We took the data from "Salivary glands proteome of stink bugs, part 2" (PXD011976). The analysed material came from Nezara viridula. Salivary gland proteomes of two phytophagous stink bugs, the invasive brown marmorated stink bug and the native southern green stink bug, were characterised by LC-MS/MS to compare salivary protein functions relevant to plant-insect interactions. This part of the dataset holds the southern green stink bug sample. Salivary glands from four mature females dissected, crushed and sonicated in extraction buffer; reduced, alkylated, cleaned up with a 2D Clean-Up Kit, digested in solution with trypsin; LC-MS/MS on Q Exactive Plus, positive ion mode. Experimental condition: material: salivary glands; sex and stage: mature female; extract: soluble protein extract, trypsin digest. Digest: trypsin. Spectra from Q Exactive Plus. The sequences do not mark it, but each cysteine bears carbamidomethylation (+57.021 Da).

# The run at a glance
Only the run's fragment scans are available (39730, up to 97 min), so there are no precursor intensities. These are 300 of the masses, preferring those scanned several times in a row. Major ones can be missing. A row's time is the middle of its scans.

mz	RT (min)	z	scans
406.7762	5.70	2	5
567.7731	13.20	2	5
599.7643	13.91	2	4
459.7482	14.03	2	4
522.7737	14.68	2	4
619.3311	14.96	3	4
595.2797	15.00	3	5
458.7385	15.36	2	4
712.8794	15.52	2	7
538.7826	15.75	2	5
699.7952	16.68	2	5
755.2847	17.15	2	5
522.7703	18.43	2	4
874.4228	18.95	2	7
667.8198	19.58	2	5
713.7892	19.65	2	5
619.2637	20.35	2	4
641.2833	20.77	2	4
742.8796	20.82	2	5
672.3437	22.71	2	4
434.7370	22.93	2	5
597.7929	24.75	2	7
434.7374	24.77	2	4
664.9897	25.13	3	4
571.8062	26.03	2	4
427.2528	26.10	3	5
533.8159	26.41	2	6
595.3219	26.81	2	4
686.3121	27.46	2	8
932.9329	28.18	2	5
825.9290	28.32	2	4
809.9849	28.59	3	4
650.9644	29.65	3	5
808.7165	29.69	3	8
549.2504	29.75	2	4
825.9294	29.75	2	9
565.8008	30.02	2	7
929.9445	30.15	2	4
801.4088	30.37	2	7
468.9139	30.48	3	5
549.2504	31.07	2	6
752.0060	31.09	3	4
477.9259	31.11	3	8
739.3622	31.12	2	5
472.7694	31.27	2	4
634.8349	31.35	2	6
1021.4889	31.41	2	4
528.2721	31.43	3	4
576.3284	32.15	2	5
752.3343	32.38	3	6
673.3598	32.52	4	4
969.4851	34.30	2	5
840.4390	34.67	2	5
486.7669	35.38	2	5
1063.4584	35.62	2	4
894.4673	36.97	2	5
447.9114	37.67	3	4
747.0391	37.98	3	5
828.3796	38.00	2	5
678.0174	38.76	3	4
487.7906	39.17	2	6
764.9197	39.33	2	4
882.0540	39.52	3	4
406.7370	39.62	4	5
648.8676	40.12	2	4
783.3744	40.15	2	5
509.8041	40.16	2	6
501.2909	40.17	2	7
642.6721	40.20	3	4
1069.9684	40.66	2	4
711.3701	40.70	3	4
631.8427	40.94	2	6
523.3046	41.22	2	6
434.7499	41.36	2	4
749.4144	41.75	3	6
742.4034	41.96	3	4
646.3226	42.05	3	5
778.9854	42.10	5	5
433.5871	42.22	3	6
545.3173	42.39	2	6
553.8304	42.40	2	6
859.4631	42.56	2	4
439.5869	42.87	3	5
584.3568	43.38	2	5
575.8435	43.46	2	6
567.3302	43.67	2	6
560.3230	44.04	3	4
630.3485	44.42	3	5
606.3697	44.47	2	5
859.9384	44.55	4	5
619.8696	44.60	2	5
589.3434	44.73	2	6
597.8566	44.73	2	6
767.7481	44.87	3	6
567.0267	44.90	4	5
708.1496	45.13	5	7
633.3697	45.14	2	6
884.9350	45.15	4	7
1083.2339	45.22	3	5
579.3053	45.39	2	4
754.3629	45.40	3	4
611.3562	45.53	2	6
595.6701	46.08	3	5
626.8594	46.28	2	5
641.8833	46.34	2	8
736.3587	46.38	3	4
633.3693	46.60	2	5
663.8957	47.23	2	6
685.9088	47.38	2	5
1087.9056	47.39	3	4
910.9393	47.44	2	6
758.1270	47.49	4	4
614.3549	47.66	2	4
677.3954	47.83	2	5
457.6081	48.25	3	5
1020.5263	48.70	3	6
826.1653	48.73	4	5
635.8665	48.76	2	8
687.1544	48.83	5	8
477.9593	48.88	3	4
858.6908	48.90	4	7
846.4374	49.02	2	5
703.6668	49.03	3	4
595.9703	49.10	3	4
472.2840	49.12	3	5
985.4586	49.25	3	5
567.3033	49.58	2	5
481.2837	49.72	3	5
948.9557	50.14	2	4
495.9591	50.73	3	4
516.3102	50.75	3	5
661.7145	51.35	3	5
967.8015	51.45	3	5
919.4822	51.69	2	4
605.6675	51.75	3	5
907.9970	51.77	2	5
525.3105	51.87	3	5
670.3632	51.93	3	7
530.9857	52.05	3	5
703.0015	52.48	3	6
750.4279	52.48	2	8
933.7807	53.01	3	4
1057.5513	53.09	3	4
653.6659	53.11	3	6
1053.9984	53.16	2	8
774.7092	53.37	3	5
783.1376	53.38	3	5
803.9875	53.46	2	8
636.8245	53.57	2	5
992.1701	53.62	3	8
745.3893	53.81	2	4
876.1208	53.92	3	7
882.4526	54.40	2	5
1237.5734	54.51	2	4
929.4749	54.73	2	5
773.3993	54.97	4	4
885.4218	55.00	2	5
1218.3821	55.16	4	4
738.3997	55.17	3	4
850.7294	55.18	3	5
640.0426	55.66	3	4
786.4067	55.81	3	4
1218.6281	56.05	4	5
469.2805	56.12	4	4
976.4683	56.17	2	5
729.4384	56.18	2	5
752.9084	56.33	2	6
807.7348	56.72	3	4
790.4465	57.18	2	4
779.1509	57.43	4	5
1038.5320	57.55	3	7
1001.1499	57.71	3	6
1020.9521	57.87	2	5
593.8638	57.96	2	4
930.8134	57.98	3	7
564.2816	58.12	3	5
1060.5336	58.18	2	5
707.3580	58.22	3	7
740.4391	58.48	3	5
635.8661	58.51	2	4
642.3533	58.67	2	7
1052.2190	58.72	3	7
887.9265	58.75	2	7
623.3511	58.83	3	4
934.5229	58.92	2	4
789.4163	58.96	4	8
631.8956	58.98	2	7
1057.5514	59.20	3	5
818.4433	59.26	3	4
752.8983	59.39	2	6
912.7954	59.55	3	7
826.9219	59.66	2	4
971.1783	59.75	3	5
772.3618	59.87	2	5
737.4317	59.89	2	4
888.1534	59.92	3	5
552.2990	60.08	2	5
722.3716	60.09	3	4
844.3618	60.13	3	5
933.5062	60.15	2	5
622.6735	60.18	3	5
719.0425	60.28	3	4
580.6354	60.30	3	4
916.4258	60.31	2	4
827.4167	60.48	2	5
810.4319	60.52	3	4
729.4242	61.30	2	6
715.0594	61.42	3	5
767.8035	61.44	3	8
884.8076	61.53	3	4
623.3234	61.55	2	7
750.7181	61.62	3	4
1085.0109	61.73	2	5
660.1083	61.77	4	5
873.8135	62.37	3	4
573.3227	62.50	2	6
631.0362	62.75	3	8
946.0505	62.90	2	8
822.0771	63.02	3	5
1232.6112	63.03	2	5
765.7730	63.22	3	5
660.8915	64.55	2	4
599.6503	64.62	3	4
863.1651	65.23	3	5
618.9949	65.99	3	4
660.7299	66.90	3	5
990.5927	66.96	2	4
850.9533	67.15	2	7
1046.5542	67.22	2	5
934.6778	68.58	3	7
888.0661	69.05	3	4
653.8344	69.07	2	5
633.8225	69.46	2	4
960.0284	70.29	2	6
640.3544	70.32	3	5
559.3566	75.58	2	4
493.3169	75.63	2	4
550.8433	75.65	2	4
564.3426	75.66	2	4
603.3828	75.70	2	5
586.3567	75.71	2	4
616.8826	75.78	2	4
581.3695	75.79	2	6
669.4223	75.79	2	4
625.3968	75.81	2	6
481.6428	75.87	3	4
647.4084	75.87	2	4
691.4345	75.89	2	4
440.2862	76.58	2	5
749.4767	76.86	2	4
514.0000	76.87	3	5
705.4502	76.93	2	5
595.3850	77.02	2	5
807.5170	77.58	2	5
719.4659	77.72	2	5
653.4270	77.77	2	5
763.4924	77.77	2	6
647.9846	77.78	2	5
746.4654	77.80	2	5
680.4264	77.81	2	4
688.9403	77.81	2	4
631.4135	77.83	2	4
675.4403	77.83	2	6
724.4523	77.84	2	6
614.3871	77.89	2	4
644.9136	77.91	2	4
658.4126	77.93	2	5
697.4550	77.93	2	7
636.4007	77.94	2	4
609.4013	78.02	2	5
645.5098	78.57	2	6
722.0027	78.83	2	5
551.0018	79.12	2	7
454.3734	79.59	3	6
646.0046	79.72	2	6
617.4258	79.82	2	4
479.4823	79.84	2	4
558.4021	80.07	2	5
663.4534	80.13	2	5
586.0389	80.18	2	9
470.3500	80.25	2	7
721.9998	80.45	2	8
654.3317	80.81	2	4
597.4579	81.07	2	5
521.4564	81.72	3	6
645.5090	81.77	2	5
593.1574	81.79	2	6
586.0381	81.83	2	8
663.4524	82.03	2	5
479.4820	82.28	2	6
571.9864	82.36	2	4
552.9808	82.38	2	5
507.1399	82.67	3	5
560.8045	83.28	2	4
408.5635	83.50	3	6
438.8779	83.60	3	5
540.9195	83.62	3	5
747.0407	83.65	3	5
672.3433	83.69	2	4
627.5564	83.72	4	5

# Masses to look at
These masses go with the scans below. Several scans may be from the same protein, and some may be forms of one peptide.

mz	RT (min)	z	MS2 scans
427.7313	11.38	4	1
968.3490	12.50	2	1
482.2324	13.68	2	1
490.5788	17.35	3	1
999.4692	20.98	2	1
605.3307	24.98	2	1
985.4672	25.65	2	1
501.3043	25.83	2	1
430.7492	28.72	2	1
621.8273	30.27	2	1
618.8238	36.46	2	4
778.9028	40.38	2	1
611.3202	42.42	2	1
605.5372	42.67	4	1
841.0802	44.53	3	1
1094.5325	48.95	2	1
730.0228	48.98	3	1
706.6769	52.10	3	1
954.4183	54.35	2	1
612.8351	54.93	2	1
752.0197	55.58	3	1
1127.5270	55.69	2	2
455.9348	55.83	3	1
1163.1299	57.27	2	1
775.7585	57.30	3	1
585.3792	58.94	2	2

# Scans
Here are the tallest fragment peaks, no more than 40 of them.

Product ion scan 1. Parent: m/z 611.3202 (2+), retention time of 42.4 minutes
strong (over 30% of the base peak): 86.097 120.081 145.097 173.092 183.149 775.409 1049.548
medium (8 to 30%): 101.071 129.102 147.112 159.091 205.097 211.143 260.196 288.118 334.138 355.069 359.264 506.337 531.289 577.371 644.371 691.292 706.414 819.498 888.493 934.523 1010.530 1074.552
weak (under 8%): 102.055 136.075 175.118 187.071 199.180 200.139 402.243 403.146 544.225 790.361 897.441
Peptide matches:
* TADDLEAFVLK [secure, 99%]
From: Thioredoxin domain-containing protein (NEZAVI_LOCUS14446, A0A9P0HPF7)
Assigned peaks:
86.097: imm(L/I)
102.055: imm(E)
120.081: imm(F)
129.102: y1-18
145.097: a2
147.112: y1
173.092: b2
187.071: int AD
260.196: y2
288.118: b3
359.264: y3
403.146: b4
506.337: y4
577.371: y5
706.414: y6
819.498: y7
934.523: y8
1049.548: y9

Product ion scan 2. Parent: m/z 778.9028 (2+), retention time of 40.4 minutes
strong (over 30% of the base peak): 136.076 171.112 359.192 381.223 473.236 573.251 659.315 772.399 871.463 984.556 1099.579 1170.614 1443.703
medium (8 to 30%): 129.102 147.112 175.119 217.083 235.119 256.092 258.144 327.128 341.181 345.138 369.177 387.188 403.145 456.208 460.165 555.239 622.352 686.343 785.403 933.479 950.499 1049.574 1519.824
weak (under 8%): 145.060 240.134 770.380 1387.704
Peptide matches:
* IGSEADIVIWNPDK [secure, 99%]
From: dihydropyrimidinase (NEZAVI_LOCUS15669, A0A9P0MZF7)
Assigned peaks:
129.102: y1-18
145.060: int GS
147.112: y1
171.112: b2
217.083: int SE
240.134: b3-18
258.144: b3
327.128: int NPD
341.181: y3-18
345.138: int GSEA
359.192: y3
369.177: b4-18
387.188: b4
403.145: int SEAD
456.208: y4-17
473.236: y4
555.239: b6-18
573.251: b6
659.315: y5
686.343: b7
770.380: prec-17(2+)
772.399: y6
785.403: b8
871.463: y7
984.556: y8
1099.579: y9
1170.614: y10
1443.703: y13

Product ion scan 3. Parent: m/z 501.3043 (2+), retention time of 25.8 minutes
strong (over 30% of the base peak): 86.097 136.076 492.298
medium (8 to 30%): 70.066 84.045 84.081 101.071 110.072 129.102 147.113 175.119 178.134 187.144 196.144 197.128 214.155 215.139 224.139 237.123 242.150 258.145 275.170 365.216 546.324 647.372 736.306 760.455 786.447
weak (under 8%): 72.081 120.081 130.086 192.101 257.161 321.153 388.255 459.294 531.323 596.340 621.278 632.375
Peptide matches:
* QLLTSALQK [secure, 99%]
From: dihydropyrimidinase (NEZAVI_LOCUS15669, A0A9P0MZF7)
Assigned peaks:
84.045: imm(Q-17)
84.081: imm(K-17)
86.097: imm(L/I)
101.071: a1
129.102: y1-18
130.086: y1-17
147.113: y1
187.144: int LT-28
197.128: int LT-18
214.155: a2
215.139: int LT
224.139: b2-18
242.150: b2
257.161: y2-18
258.145: y2-17
275.170: y2
388.255: y3
459.294: y4
492.298: prec-18(2+)
546.324: y5
596.340: b6-18
647.372: y6
760.455: y7

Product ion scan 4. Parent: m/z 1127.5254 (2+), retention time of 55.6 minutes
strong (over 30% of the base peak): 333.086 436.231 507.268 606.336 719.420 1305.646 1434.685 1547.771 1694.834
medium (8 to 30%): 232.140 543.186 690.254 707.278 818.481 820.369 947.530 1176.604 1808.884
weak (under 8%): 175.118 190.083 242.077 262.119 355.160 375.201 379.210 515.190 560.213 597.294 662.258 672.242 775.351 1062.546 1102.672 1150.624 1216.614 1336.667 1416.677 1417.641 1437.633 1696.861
Peptide matches:
* DGCLNFIEENDEVLVAGFGR [secure, 99%]
From: Small ribosomal subunit protein uS12 (NEZAVI_LOCUS10070, A0A9P0HF91)
Assigned peaks:
175.118: y1
232.140: y2
262.119: int NF
333.086: b3
375.201: int LNF
379.210: y3
436.231: y4
507.268: y5
543.186: b5-17
560.213: b5
606.336: y6
690.254: b6-17
707.278: b6
719.420: y7
818.481: y8
820.369: b7
947.530: y9
1062.546: y10
1176.604: y11
1305.646: y12
1416.677: y13-18
1434.685: y13
1547.771: y14
1694.834: y15
1808.884: y16

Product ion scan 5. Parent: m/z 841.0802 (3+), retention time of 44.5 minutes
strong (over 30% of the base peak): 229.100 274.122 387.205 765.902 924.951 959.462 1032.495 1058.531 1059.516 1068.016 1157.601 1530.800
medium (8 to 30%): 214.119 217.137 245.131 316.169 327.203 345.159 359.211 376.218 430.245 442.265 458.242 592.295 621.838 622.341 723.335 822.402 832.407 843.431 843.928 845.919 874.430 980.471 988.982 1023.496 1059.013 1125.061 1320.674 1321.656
Peptide matches:
* AAMIASQTGCPLYVVHVMSESAAK [secure, 99%]
From: dihydropyrimidinase (NEZAVI_LOCUS15669, A0A9P0MZF7)
Assigned peaks:
217.137: int MI-28
245.131: int MI
274.122: b3
316.169: int AMI
359.211: a4
376.218: y4
387.205: b4
430.245: a5
458.242: b5
592.295: y6
723.335: y7
765.902: y14(2+)
822.402: y8
845.919: y15(2+)
874.430: y16(2+)
924.951: y17(2+)
959.462: y9
980.471: y18-17(2+)
988.982: y18(2+)
1023.496: y19-18(2+)
1032.495: y19(2+)
1058.531: y10
1059.013: y20-18(2+)
1068.016: y20(2+)
1157.601: y11
1530.800: y14

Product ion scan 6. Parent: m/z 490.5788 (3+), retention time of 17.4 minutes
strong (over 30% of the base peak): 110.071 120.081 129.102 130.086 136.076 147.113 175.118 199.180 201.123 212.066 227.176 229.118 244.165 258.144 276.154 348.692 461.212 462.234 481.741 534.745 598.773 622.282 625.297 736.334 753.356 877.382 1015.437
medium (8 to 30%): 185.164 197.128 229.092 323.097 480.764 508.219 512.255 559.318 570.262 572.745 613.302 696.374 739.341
Peptide matches:
* ILVESDAETHEAR [secure, 99%]
From: Uracil phosphoribosyltransferase homolog (NEZAVI_LOCUS741, A0A9P0E8F7)
Assigned peaks:
110.071: imm(H)
175.118: y1
199.180: a2
227.176: b2
508.219: y9(2+)
512.255: y4
572.745: y10(2+)
613.302: y5
622.282: y11(2+)
1015.437: y9

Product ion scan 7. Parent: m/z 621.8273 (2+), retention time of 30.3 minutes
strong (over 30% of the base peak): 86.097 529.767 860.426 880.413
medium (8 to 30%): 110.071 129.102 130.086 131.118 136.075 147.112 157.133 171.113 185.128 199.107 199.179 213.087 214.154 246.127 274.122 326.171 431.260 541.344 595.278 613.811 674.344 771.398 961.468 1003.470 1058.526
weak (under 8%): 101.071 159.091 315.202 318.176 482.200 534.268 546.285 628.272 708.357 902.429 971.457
Peptide matches:
* LAPTWQDLGNK [secure, 99%]
From: Thioredoxin domain-containing protein (NEZAVI_LOCUS14446, A0A9P0HPF7)
Assigned peaks:
86.097: imm(L/I)
101.071: imm(Q)
129.102: y1-18
130.086: y1-17
147.112: y1
157.133: a2
159.091: imm(W)
171.113: int LG
185.128: b2
199.107: int PT
318.176: y3
431.260: y4
529.767: y9(2+)
546.285: y5
628.272: int PTWQD
674.344: y6
860.426: y7
961.468: y8
1058.526: y9

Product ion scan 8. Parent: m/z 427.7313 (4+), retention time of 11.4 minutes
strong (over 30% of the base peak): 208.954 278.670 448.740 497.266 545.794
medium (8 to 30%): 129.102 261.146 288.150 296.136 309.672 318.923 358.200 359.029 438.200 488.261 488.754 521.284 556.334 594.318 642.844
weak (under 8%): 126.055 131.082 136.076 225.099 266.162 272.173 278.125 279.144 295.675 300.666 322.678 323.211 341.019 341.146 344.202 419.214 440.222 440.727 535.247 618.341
Peptide matches:
* ASHKPPPPPQDQRPR [secure, 99%]
From: Uncharacterized protein (NEZAVI_LOCUS10605, A0A9P0HHG4)
Assigned peaks:
131.082: a2
225.099: int SH
261.146: b5(2+)
266.162: int HK
272.173: y2
278.125: b3-18
278.670: y4(2+)
296.136: b3
300.666: b6-18(2+)
309.672: b6(2+)
323.211: int KPP
341.146: int PQD
358.200: b7(2+)
438.200: int PPQD
440.222: y7-17(2+)
448.740: y7(2+)
488.261: y8-18(2+)
488.754: y8-17(2+)
497.266: y8(2+)
521.284: b5
545.794: y9(2+)
556.334: y4
594.318: y10(2+)
618.341: b6
642.844: y11(2+)

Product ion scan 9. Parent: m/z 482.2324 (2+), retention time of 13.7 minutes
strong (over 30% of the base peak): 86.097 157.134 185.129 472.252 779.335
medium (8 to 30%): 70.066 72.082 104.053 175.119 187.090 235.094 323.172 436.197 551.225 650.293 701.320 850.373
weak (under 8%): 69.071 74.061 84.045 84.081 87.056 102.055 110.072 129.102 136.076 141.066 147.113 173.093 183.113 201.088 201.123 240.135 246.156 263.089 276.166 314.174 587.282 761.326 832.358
Peptide matches:
* IAEVDCTR [secure, 99%]
From: Thioredoxin domain-containing protein (NEZAVI_LOCUS14446, A0A9P0HPF7)
Assigned peaks:
72.082: imm(V)
74.061: imm(T)
84.045: imm(E-18)
86.097: imm(L/I)
102.055: imm(E)
157.134: a2
173.093: int AE-28
175.119: y1
185.129: b2
201.088: int AE
276.166: y2
314.174: b3
436.197: y3
551.225: y4
650.293: y5
761.326: y6-18
779.335: y6
832.358: y7-18
850.373: y7

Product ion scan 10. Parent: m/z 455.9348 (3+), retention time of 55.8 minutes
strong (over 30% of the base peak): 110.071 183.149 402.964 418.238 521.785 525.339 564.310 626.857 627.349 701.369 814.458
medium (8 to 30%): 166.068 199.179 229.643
Peptide matches:
* IPLDIIHEFLR [secure, 99%]
From: Protein kinase domain-containing protein (NEZAVI_LOCUS10806, A0A9P0HG83)
Assigned peaks:
110.071: imm(H)
183.149: a2
418.238: y3-17
521.785: y8(2+)
564.310: y4
626.857: y10(2+)
701.369: y5
814.458: y6

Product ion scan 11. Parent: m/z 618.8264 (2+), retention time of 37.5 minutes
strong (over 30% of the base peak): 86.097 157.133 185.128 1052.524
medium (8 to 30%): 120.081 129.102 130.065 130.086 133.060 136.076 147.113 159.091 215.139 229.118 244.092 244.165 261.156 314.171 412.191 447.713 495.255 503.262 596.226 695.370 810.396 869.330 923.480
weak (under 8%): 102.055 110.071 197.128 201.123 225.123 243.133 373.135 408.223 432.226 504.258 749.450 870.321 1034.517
Peptide matches:
* AIELDSISFNK [secure, 99%]
From: Thioredoxin domain-containing protein (NEZAVI_LOCUS14446, A0A9P0HPF7)
Assigned peaks:
86.097: imm(L/I)
102.055: imm(E)
120.081: imm(F)
129.102: y1-18
130.086: y1-17
147.113: y1
157.133: a2
185.128: b2
201.123: int SI
215.139: int IE-28
225.123: int IE-18
229.118: int LD
243.133: int IE
261.156: y2
314.171: b3
408.223: y3
495.255: y4
695.370: y6
810.396: y7
923.480: y8
1034.517: y9-18
1052.524: y9

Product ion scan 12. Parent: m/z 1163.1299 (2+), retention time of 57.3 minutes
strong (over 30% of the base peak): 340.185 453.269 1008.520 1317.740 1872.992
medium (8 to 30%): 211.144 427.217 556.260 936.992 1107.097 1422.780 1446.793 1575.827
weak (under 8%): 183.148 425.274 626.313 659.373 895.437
Peptide matches:
* IPLEPSLEEPPSILALSSASFK [probable, 90%]
From: Thioredoxin domain-containing protein (NEZAVI_LOCUS14446, A0A9P0HPF7)
Assigned peaks:
183.148: a2
211.144: b2
340.185: int PLE
425.274: a4
427.217: int LEPS
453.269: b4
556.260: int PSLEE
626.313: y6
659.373: y13(2+)
936.992: y18(2+)
1008.520: b9
1317.740: y13
1446.793: y14
1575.827: y15
1872.992: y18

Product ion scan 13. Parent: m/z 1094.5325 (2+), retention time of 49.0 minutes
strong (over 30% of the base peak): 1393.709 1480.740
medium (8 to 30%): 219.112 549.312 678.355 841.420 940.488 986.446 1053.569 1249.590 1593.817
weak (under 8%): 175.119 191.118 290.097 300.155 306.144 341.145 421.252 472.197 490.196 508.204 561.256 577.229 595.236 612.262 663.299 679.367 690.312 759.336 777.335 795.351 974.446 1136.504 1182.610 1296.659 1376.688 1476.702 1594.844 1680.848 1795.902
Peptide matches:
* AFSSDSLSPNEIVYEQFVR [secure, 99%]
From: dihydropyrimidinase (NEZAVI_LOCUS15669, A0A9P0MZF7)
Assigned peaks:
175.119: y1
191.118: a2
219.112: b2
290.097: int SSD
306.144: b3
341.145: int PNE
421.252: y3
490.196: b5-18
508.204: b5
549.312: y4
577.229: b6-18
595.236: b6
678.355: y5
690.312: b7-18
777.335: b8-18
795.351: b8
841.420: y6
940.488: y7
1053.569: y8
1182.610: y9
1296.659: y10
1376.688: y11-17
1393.709: y11
1480.740: y12
1593.817: y13
1680.848: y14

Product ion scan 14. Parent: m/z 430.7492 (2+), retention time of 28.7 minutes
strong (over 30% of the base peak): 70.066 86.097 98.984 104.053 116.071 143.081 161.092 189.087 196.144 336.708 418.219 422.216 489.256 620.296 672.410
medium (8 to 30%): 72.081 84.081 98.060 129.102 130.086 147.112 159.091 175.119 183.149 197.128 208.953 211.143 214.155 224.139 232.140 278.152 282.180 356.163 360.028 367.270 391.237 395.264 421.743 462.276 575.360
Peptide matches:
* STPLALMK [secure, 99%]
From: dihydropyrimidinase (NEZAVI_LOCUS15669, A0A9P0MZF7)
Assigned peaks:
70.066: imm(P)
84.081: imm(K-17)
86.097: imm(L/I)
104.053: imm(M)
129.102: y1-18
130.086: y1-17
147.112: y1
161.092: a2
183.149: int PL-28
189.087: b2
211.143: int PL
278.152: y2
282.180: int PLA
336.708: y6(2+)
391.237: y3
395.264: int PLAL
421.743: prec-18(2+)
462.276: y4
575.360: y5
672.410: y6

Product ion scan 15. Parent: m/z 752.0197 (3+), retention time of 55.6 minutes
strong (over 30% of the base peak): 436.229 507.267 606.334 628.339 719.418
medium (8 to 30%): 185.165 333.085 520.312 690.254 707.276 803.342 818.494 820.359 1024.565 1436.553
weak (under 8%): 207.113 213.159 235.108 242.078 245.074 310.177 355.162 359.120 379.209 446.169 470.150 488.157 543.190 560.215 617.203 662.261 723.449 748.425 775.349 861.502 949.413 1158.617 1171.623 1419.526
The same neutral mass as scan 4, at another charge and at about the same time. Shared peaks include scan 4's b6, b7, y3, y4, y5, y6, y7 and y8.
Peptide matches:
* DGCLNFIEENDEVLVAGFGR [secure, 99%]
From: Small ribosomal subunit protein uS12 (NEZAVI_LOCUS10070, A0A9P0HF91)
Assigned peaks:
185.165: int VL-28
213.159: int VL
245.074: int DE
333.085: b3
359.120: int END
379.209: y3
436.229: y4
446.169: b4
488.157: int EEND
507.267: y5
543.190: b5-17
560.215: b5
606.334: y6
690.254: b6-17
707.276: b6
719.418: y7
803.342: b7-17
818.494: y8
820.359: b7
949.413: b8
1419.526: b12-17
1436.553: b12

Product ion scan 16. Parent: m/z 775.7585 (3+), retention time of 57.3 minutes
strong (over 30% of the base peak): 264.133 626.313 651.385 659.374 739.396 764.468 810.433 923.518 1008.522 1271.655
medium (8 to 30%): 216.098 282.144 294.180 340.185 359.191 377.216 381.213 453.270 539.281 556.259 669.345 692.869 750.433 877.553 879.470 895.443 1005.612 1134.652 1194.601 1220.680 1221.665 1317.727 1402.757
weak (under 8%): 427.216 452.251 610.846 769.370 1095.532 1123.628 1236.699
Same neutral mass as scan 12, in a different charge state and at about the same time. The peaks in common include scan 12's b4, b9, y6, y13 and y13(2+).
Peptide matches:
* IPLEPSLEEPPSILALSSASFK [secure, 99%]
From: Thioredoxin domain-containing protein (NEZAVI_LOCUS14446, A0A9P0HPF7)
Assigned peaks:
264.133: int PPS-18
282.144: int PPS
294.180: y2
340.185: int PLE
359.191: int ALSS
381.213: y3
427.216: int LEPS
452.251: y4
453.270: b4
539.281: y5
556.259: int PSLEE
610.846: y12(2+)
626.313: y6
659.374: y13(2+)
739.396: y7
750.433: b7
810.433: y8
923.518: y9
1008.522: b9
1123.628: y11
1220.680: y12
1271.655: b12-18
1317.727: y13

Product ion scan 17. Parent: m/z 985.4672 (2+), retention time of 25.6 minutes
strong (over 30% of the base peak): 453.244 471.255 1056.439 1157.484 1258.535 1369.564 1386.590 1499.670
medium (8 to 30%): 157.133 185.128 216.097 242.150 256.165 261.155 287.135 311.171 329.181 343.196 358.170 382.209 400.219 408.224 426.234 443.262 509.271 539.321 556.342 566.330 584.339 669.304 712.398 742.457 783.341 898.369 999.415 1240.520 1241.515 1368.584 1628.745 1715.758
Peptide matches:
* ALASGALQTTGTDNCTFNK [secure, 99%]
From: dihydropyrimidinase (NEZAVI_LOCUS15669, A0A9P0MZF7)
Assigned peaks:
157.133: a2
185.128: b2
216.097: int ASG
242.150: int LQ
256.165: b3
261.155: y2
287.135: int ASGA
329.181: int LASG
343.196: b4
382.209: b5-18
400.219: b5
408.224: y3
443.262: a6
453.244: b6-18
471.255: b6
509.271: y4
556.342: a7
566.330: b7-18
584.339: b7
669.304: y5
712.398: b8
783.341: y6
898.369: y7
999.415: y8
1056.439: y9
1157.484: y10
1240.520: y11-18
1241.515: y11-17
1258.535: y11
1368.584: y12-18
1369.564: y12-17
1386.590: y12
1499.670: y13

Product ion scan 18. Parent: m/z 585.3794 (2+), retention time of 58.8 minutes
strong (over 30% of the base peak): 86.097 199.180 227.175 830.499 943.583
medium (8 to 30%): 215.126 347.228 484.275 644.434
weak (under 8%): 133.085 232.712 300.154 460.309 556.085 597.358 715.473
Peptide matches:
* LLIDALALLSK [secure, 99%]
From: Glucosamine 6-phosphate N-acetyltransferase (NEZAVI_LOCUS3095, A0A9P0H389)
Assigned peaks:
86.097: imm(L/I)
199.180: a2
227.175: b2
300.154: int IDA
347.228: y3
460.309: y4
644.434: y6
715.473: y7
830.499: y8
943.583: y9

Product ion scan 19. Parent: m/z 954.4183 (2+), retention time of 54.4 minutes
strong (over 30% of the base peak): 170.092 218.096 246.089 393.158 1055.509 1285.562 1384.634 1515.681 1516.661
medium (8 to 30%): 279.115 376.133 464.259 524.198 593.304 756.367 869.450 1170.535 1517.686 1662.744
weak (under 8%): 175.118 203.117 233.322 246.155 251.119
Peptide matches:
* NMFMVDDGELYEAFAR [secure, 99%]
From: dihydropyrimidinase (NEZAVI_LOCUS15669, A0A9P0MZF7)
Assigned peaks:
175.118: y1
218.096: a2
246.089: b2
246.155: y2
251.119: int MF-28
279.115: int MF
376.133: b3-17
393.158: b3
464.259: y4
524.198: b4
593.304: y5
756.367: y6
869.450: y7
1055.509: y9
1170.535: y10
1285.562: y11
1384.634: y12
1515.681: y13
1662.744: y14

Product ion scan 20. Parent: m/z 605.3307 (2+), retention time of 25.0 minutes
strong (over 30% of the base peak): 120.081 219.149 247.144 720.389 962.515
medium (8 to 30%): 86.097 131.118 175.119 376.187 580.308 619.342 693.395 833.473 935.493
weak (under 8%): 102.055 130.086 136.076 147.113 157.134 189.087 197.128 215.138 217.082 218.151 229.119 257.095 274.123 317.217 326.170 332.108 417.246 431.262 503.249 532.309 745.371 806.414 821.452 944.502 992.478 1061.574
Peptide matches:
* FVEITSTNVAK at M+1 [secure, 99%]
From: dihydropyrimidinase (NEZAVI_LOCUS15669, A0A9P0MZF7)
Assigned peaks:
86.097: imm(L/I)
102.055: imm(E)
120.081: imm(F)
130.086: y1-17
147.113: y1
189.087: int TS
197.128: int IT-18
215.138: int IT
218.151: y2
219.149: a2
229.119: int VE
247.144: b2
317.217: y3
376.187: b3
431.262: y4
532.309: y5
619.342: y6
720.389: y7
833.473: y8
944.502: y9-18
962.515: y9
1061.574: y10

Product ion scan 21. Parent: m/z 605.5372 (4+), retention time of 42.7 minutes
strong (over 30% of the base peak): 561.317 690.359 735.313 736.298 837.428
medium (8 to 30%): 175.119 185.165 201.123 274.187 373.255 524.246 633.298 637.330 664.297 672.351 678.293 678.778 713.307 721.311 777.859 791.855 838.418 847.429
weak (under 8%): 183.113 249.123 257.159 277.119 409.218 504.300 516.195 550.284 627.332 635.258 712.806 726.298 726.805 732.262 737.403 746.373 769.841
Peptide matches:
* ISATTHNHACDFNIFEGMVVR [secure, 99%]
From: dihydropyrimidinase (NEZAVI_LOCUS15669, A0A9P0MZF7)
Assigned peaks:
175.119: y1
183.113: b2-18
201.123: b2
249.123: int FE-28
257.159: y2-17
274.187: y2
277.119: int FE
373.255: y3
504.300: y4
561.317: y5
672.351: y6-18
678.293: b12(2+)
690.359: y6
726.805: b13-17(2+)
735.313: b13(2+)
791.855: b14(2+)
837.428: y7

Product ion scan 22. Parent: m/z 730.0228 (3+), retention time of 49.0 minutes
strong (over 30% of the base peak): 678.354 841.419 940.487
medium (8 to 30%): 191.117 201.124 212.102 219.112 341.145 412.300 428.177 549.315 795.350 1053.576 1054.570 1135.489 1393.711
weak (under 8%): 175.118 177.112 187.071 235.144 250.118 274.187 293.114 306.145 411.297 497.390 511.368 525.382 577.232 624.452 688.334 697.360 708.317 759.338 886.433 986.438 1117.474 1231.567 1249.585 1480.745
Same neutral mass as scan 13, in a different charge state and at about the same time. The peaks in common include scan 13's y1, y4, y5, y6, y7, y8, y11 and y12.
Peptide matches:
* AFSSDSLSPNEIVYEQFVR [secure, 99%]
From: dihydropyrimidinase (NEZAVI_LOCUS15669, A0A9P0MZF7)
Assigned peaks:
175.118: y1
191.117: a2
201.124: int SL
212.102: int PN
219.112: b2
274.187: y2
293.114: int YE
306.145: b3
341.145: int PNE
428.177: int SPNE
549.315: y4
678.354: y5
697.360: y11(2+)
708.317: b7
795.350: b8
841.419: y6
940.487: y7
1053.576: y8
1054.570: y8 13C
1117.474: b11-18
1135.489: b11
1393.711: y11
1480.745: y12

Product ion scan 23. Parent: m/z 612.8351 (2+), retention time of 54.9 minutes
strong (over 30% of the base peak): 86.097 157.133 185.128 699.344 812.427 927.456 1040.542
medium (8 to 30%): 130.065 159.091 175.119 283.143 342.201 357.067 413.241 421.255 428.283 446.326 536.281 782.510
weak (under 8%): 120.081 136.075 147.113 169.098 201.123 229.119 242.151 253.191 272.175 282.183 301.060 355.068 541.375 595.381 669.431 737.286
Peptide matches:
* ALLDLYDFVR [secure, 99%]
From: Thioredoxin domain-containing protein (NEZAVI_LOCUS14446, A0A9P0HPF7)
Assigned peaks:
86.097: imm(L/I)
120.081: imm(F)
136.075: imm(Y)
157.133: a2
175.119: y1
185.128: b2
201.123: int LD-28
229.119: int LD
342.201: int LLD
413.241: b4
421.255: y3
536.281: y4
699.344: y5
812.427: y6
927.456: y7
1040.542: y8

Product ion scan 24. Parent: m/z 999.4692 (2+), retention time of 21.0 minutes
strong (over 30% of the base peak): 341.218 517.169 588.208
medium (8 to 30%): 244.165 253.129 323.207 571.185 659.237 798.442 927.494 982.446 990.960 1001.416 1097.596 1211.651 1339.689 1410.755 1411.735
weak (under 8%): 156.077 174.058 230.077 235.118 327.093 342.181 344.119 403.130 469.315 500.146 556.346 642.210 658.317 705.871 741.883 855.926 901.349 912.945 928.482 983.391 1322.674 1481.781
Peptide matches:
* [Acetyl]-MDNNAAQNVAEGNASKPPK [secure, 99%]
From: dihydropyrimidinase (NEZAVI_LOCUS15669, A0A9P0MZF7)
Assigned peaks:
174.058: b1
230.077: int DN
244.165: y2
323.207: y3-18
341.218: y3
342.181: int QNV
344.119: int DNN
403.130: b3
469.315: y4
500.146: b4-17
517.169: b4
556.346: y5
571.185: b5-17
588.208: b5
642.210: b6-17
659.237: b6
705.871: y14(2+)
798.442: y8
901.349: b8
912.945: y18(2+)
927.494: y9
983.391: b9-17
990.960: prec-17(2+)
1097.596: y11
1211.651: y12
1322.674: y13-17
1339.689: y13
1410.755: y14
1481.781: y15

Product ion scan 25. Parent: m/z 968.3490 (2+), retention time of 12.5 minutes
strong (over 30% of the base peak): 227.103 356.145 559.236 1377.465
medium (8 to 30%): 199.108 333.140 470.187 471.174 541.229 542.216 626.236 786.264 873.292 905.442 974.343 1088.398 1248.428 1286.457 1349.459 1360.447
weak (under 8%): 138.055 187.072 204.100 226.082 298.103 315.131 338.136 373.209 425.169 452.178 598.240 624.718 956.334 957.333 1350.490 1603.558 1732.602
Peptide matches:
* ACEQHCSTNCEPEENA [secure, 99%]
From: dihydropyrimidinase (NEZAVI_LOCUS15669, A0A9P0MZF7)
Assigned peaks:
187.072: y2-17
199.108: int EP-28
204.100: y2
227.103: int EP
315.131: y3-18
333.140: y3
338.136: int EPE-18
356.145: int EPE
470.187: int PEEN
471.174: b4-18
541.229: y5-18
542.216: y5-17
559.236: y5
598.240: a5
624.718: b10(2+)
626.236: b5
786.264: b6
873.292: b7
956.334: b8-18
957.333: b8-17
974.343: b8
1088.398: b9
1248.428: b10
1349.459: a11
1360.447: b11-17
1377.465: b11
1603.558: b13
1732.602: b14

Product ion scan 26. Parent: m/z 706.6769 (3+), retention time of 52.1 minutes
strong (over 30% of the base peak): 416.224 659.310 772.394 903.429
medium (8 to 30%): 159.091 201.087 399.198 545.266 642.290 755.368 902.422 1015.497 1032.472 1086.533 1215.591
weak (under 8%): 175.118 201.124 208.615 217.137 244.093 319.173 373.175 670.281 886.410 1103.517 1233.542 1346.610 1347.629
Peptide matches:
* LKDTWEELAEMLNEPGSR [secure, 99%]
From: Thioredoxin domain-containing protein (NEZAVI_LOCUS14446, A0A9P0HPF7)
Assigned peaks:
159.091: imm(W)
175.118: y1
201.087: int AE
208.615: y4(2+)
244.093: int NE
319.173: y3
399.198: y4-17
416.224: y4
545.266: y5
642.290: y6-17
659.310: y6
755.368: b6-18
772.394: y7
886.410: y8-17
902.422: b7
903.429: y8
1015.497: b8
1032.472: y9
1086.533: b9
1103.517: y10
1215.591: b10
1346.610: b11

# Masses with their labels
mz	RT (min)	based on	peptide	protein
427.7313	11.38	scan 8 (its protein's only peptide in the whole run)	ASHKPPPPPQDQRPR	Uncharacterized protein (A0A9P0HHG4) (rests on one peptide)
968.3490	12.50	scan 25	ACEQHCSTNCEPEENA	dihydropyrimidinase (A0A9P0MZF7)
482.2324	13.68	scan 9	IAEVDCTR	Thioredoxin domain-containing protein (A0A9P0HPF7)
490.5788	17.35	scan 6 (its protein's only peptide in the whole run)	ILVESDAETHEAR	Uracil phosphoribosyltransferase homolog (A0A9P0E8F7) (rests on one peptide)
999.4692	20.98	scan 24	[Acetyl]-MDNNAAQNVAEGNASKPPK	dihydropyrimidinase (A0A9P0MZF7)
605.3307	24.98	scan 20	FVEITSTNVAK at M+1	dihydropyrimidinase (A0A9P0MZF7)
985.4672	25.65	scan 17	ALASGALQTTGTDNCTFNK	dihydropyrimidinase (A0A9P0MZF7)
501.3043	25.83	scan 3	QLLTSALQK	dihydropyrimidinase (A0A9P0MZF7)
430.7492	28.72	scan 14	STPLALMK	dihydropyrimidinase (A0A9P0MZF7)
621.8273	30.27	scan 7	LAPTWQDLGNK	Thioredoxin domain-containing protein (A0A9P0HPF7)
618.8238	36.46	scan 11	AIELDSISFNK	Thioredoxin domain-containing protein (A0A9P0HPF7)
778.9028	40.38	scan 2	IGSEADIVIWNPDK	dihydropyrimidinase (A0A9P0MZF7)
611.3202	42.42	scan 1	TADDLEAFVLK	Thioredoxin domain-containing protein (A0A9P0HPF7)
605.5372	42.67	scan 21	ISATTHNHACDFNIFEGMVVR	dihydropyrimidinase (A0A9P0MZF7)
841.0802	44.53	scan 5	AAMIASQTGCPLYVVHVMSESAAK	dihydropyrimidinase (A0A9P0MZF7)
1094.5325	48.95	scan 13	AFSSDSLSPNEIVYEQFVR	dihydropyrimidinase (A0A9P0MZF7)
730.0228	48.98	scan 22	AFSSDSLSPNEIVYEQFVR	dihydropyrimidinase (A0A9P0MZF7)
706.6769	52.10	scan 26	LKDTWEELAEMLNEPGSR	Thioredoxin domain-containing protein (A0A9P0HPF7)
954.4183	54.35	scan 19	NMFMVDDGELYEAFAR	dihydropyrimidinase (A0A9P0MZF7)
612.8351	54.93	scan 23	ALLDLYDFVR	Thioredoxin domain-containing protein (A0A9P0HPF7)
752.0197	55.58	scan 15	DGCLNFIEENDEVLVAGFGR	Small ribosomal subunit protein uS12 (A0A9P0HF91)
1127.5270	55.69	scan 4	DGCLNFIEENDEVLVAGFGR	Small ribosomal subunit protein uS12 (A0A9P0HF91)
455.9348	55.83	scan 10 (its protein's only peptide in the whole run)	IPLDIIHEFLR	Protein kinase domain-containing protein (A0A9P0HG83) (rests on one peptide)
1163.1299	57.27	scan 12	IPLEPSLEEPPSILALSSASFK	Thioredoxin domain-containing protein (A0A9P0HPF7)
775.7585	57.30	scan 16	IPLEPSLEEPPSILALSSASFK	Thioredoxin domain-containing protein (A0A9P0HPF7)
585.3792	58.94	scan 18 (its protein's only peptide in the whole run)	LLIDALALLSK	Glucosamine 6-phosphate N-acetyltransferase (A0A9P0H389) (rests on one peptide)

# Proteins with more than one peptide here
- Scans 1, 7, 9, 11, 12, 16, 23 and 26: 7 peptides of Thioredoxin domain-containing protein (NEZAVI_LOCUS14446, A0A9P0HPF7). These scans cover residues 35-45, 67-84, 248-258, 267-288, 311-321, 330-337 and 372-381 of its 391 residues.
- Scans 2, 3, 5, 13, 14, 17, 19, 20, 21, 22, 24 and 25: 11 peptides of dihydropyrimidinase (NEZAVI_LOCUS15669, A0A9P0MZF7). These scans cover residues 1-19, 175-190, 242-265, 315-341, 383-393, 406-419, 423-443, 515-523 and 576-610 of its 610 residues.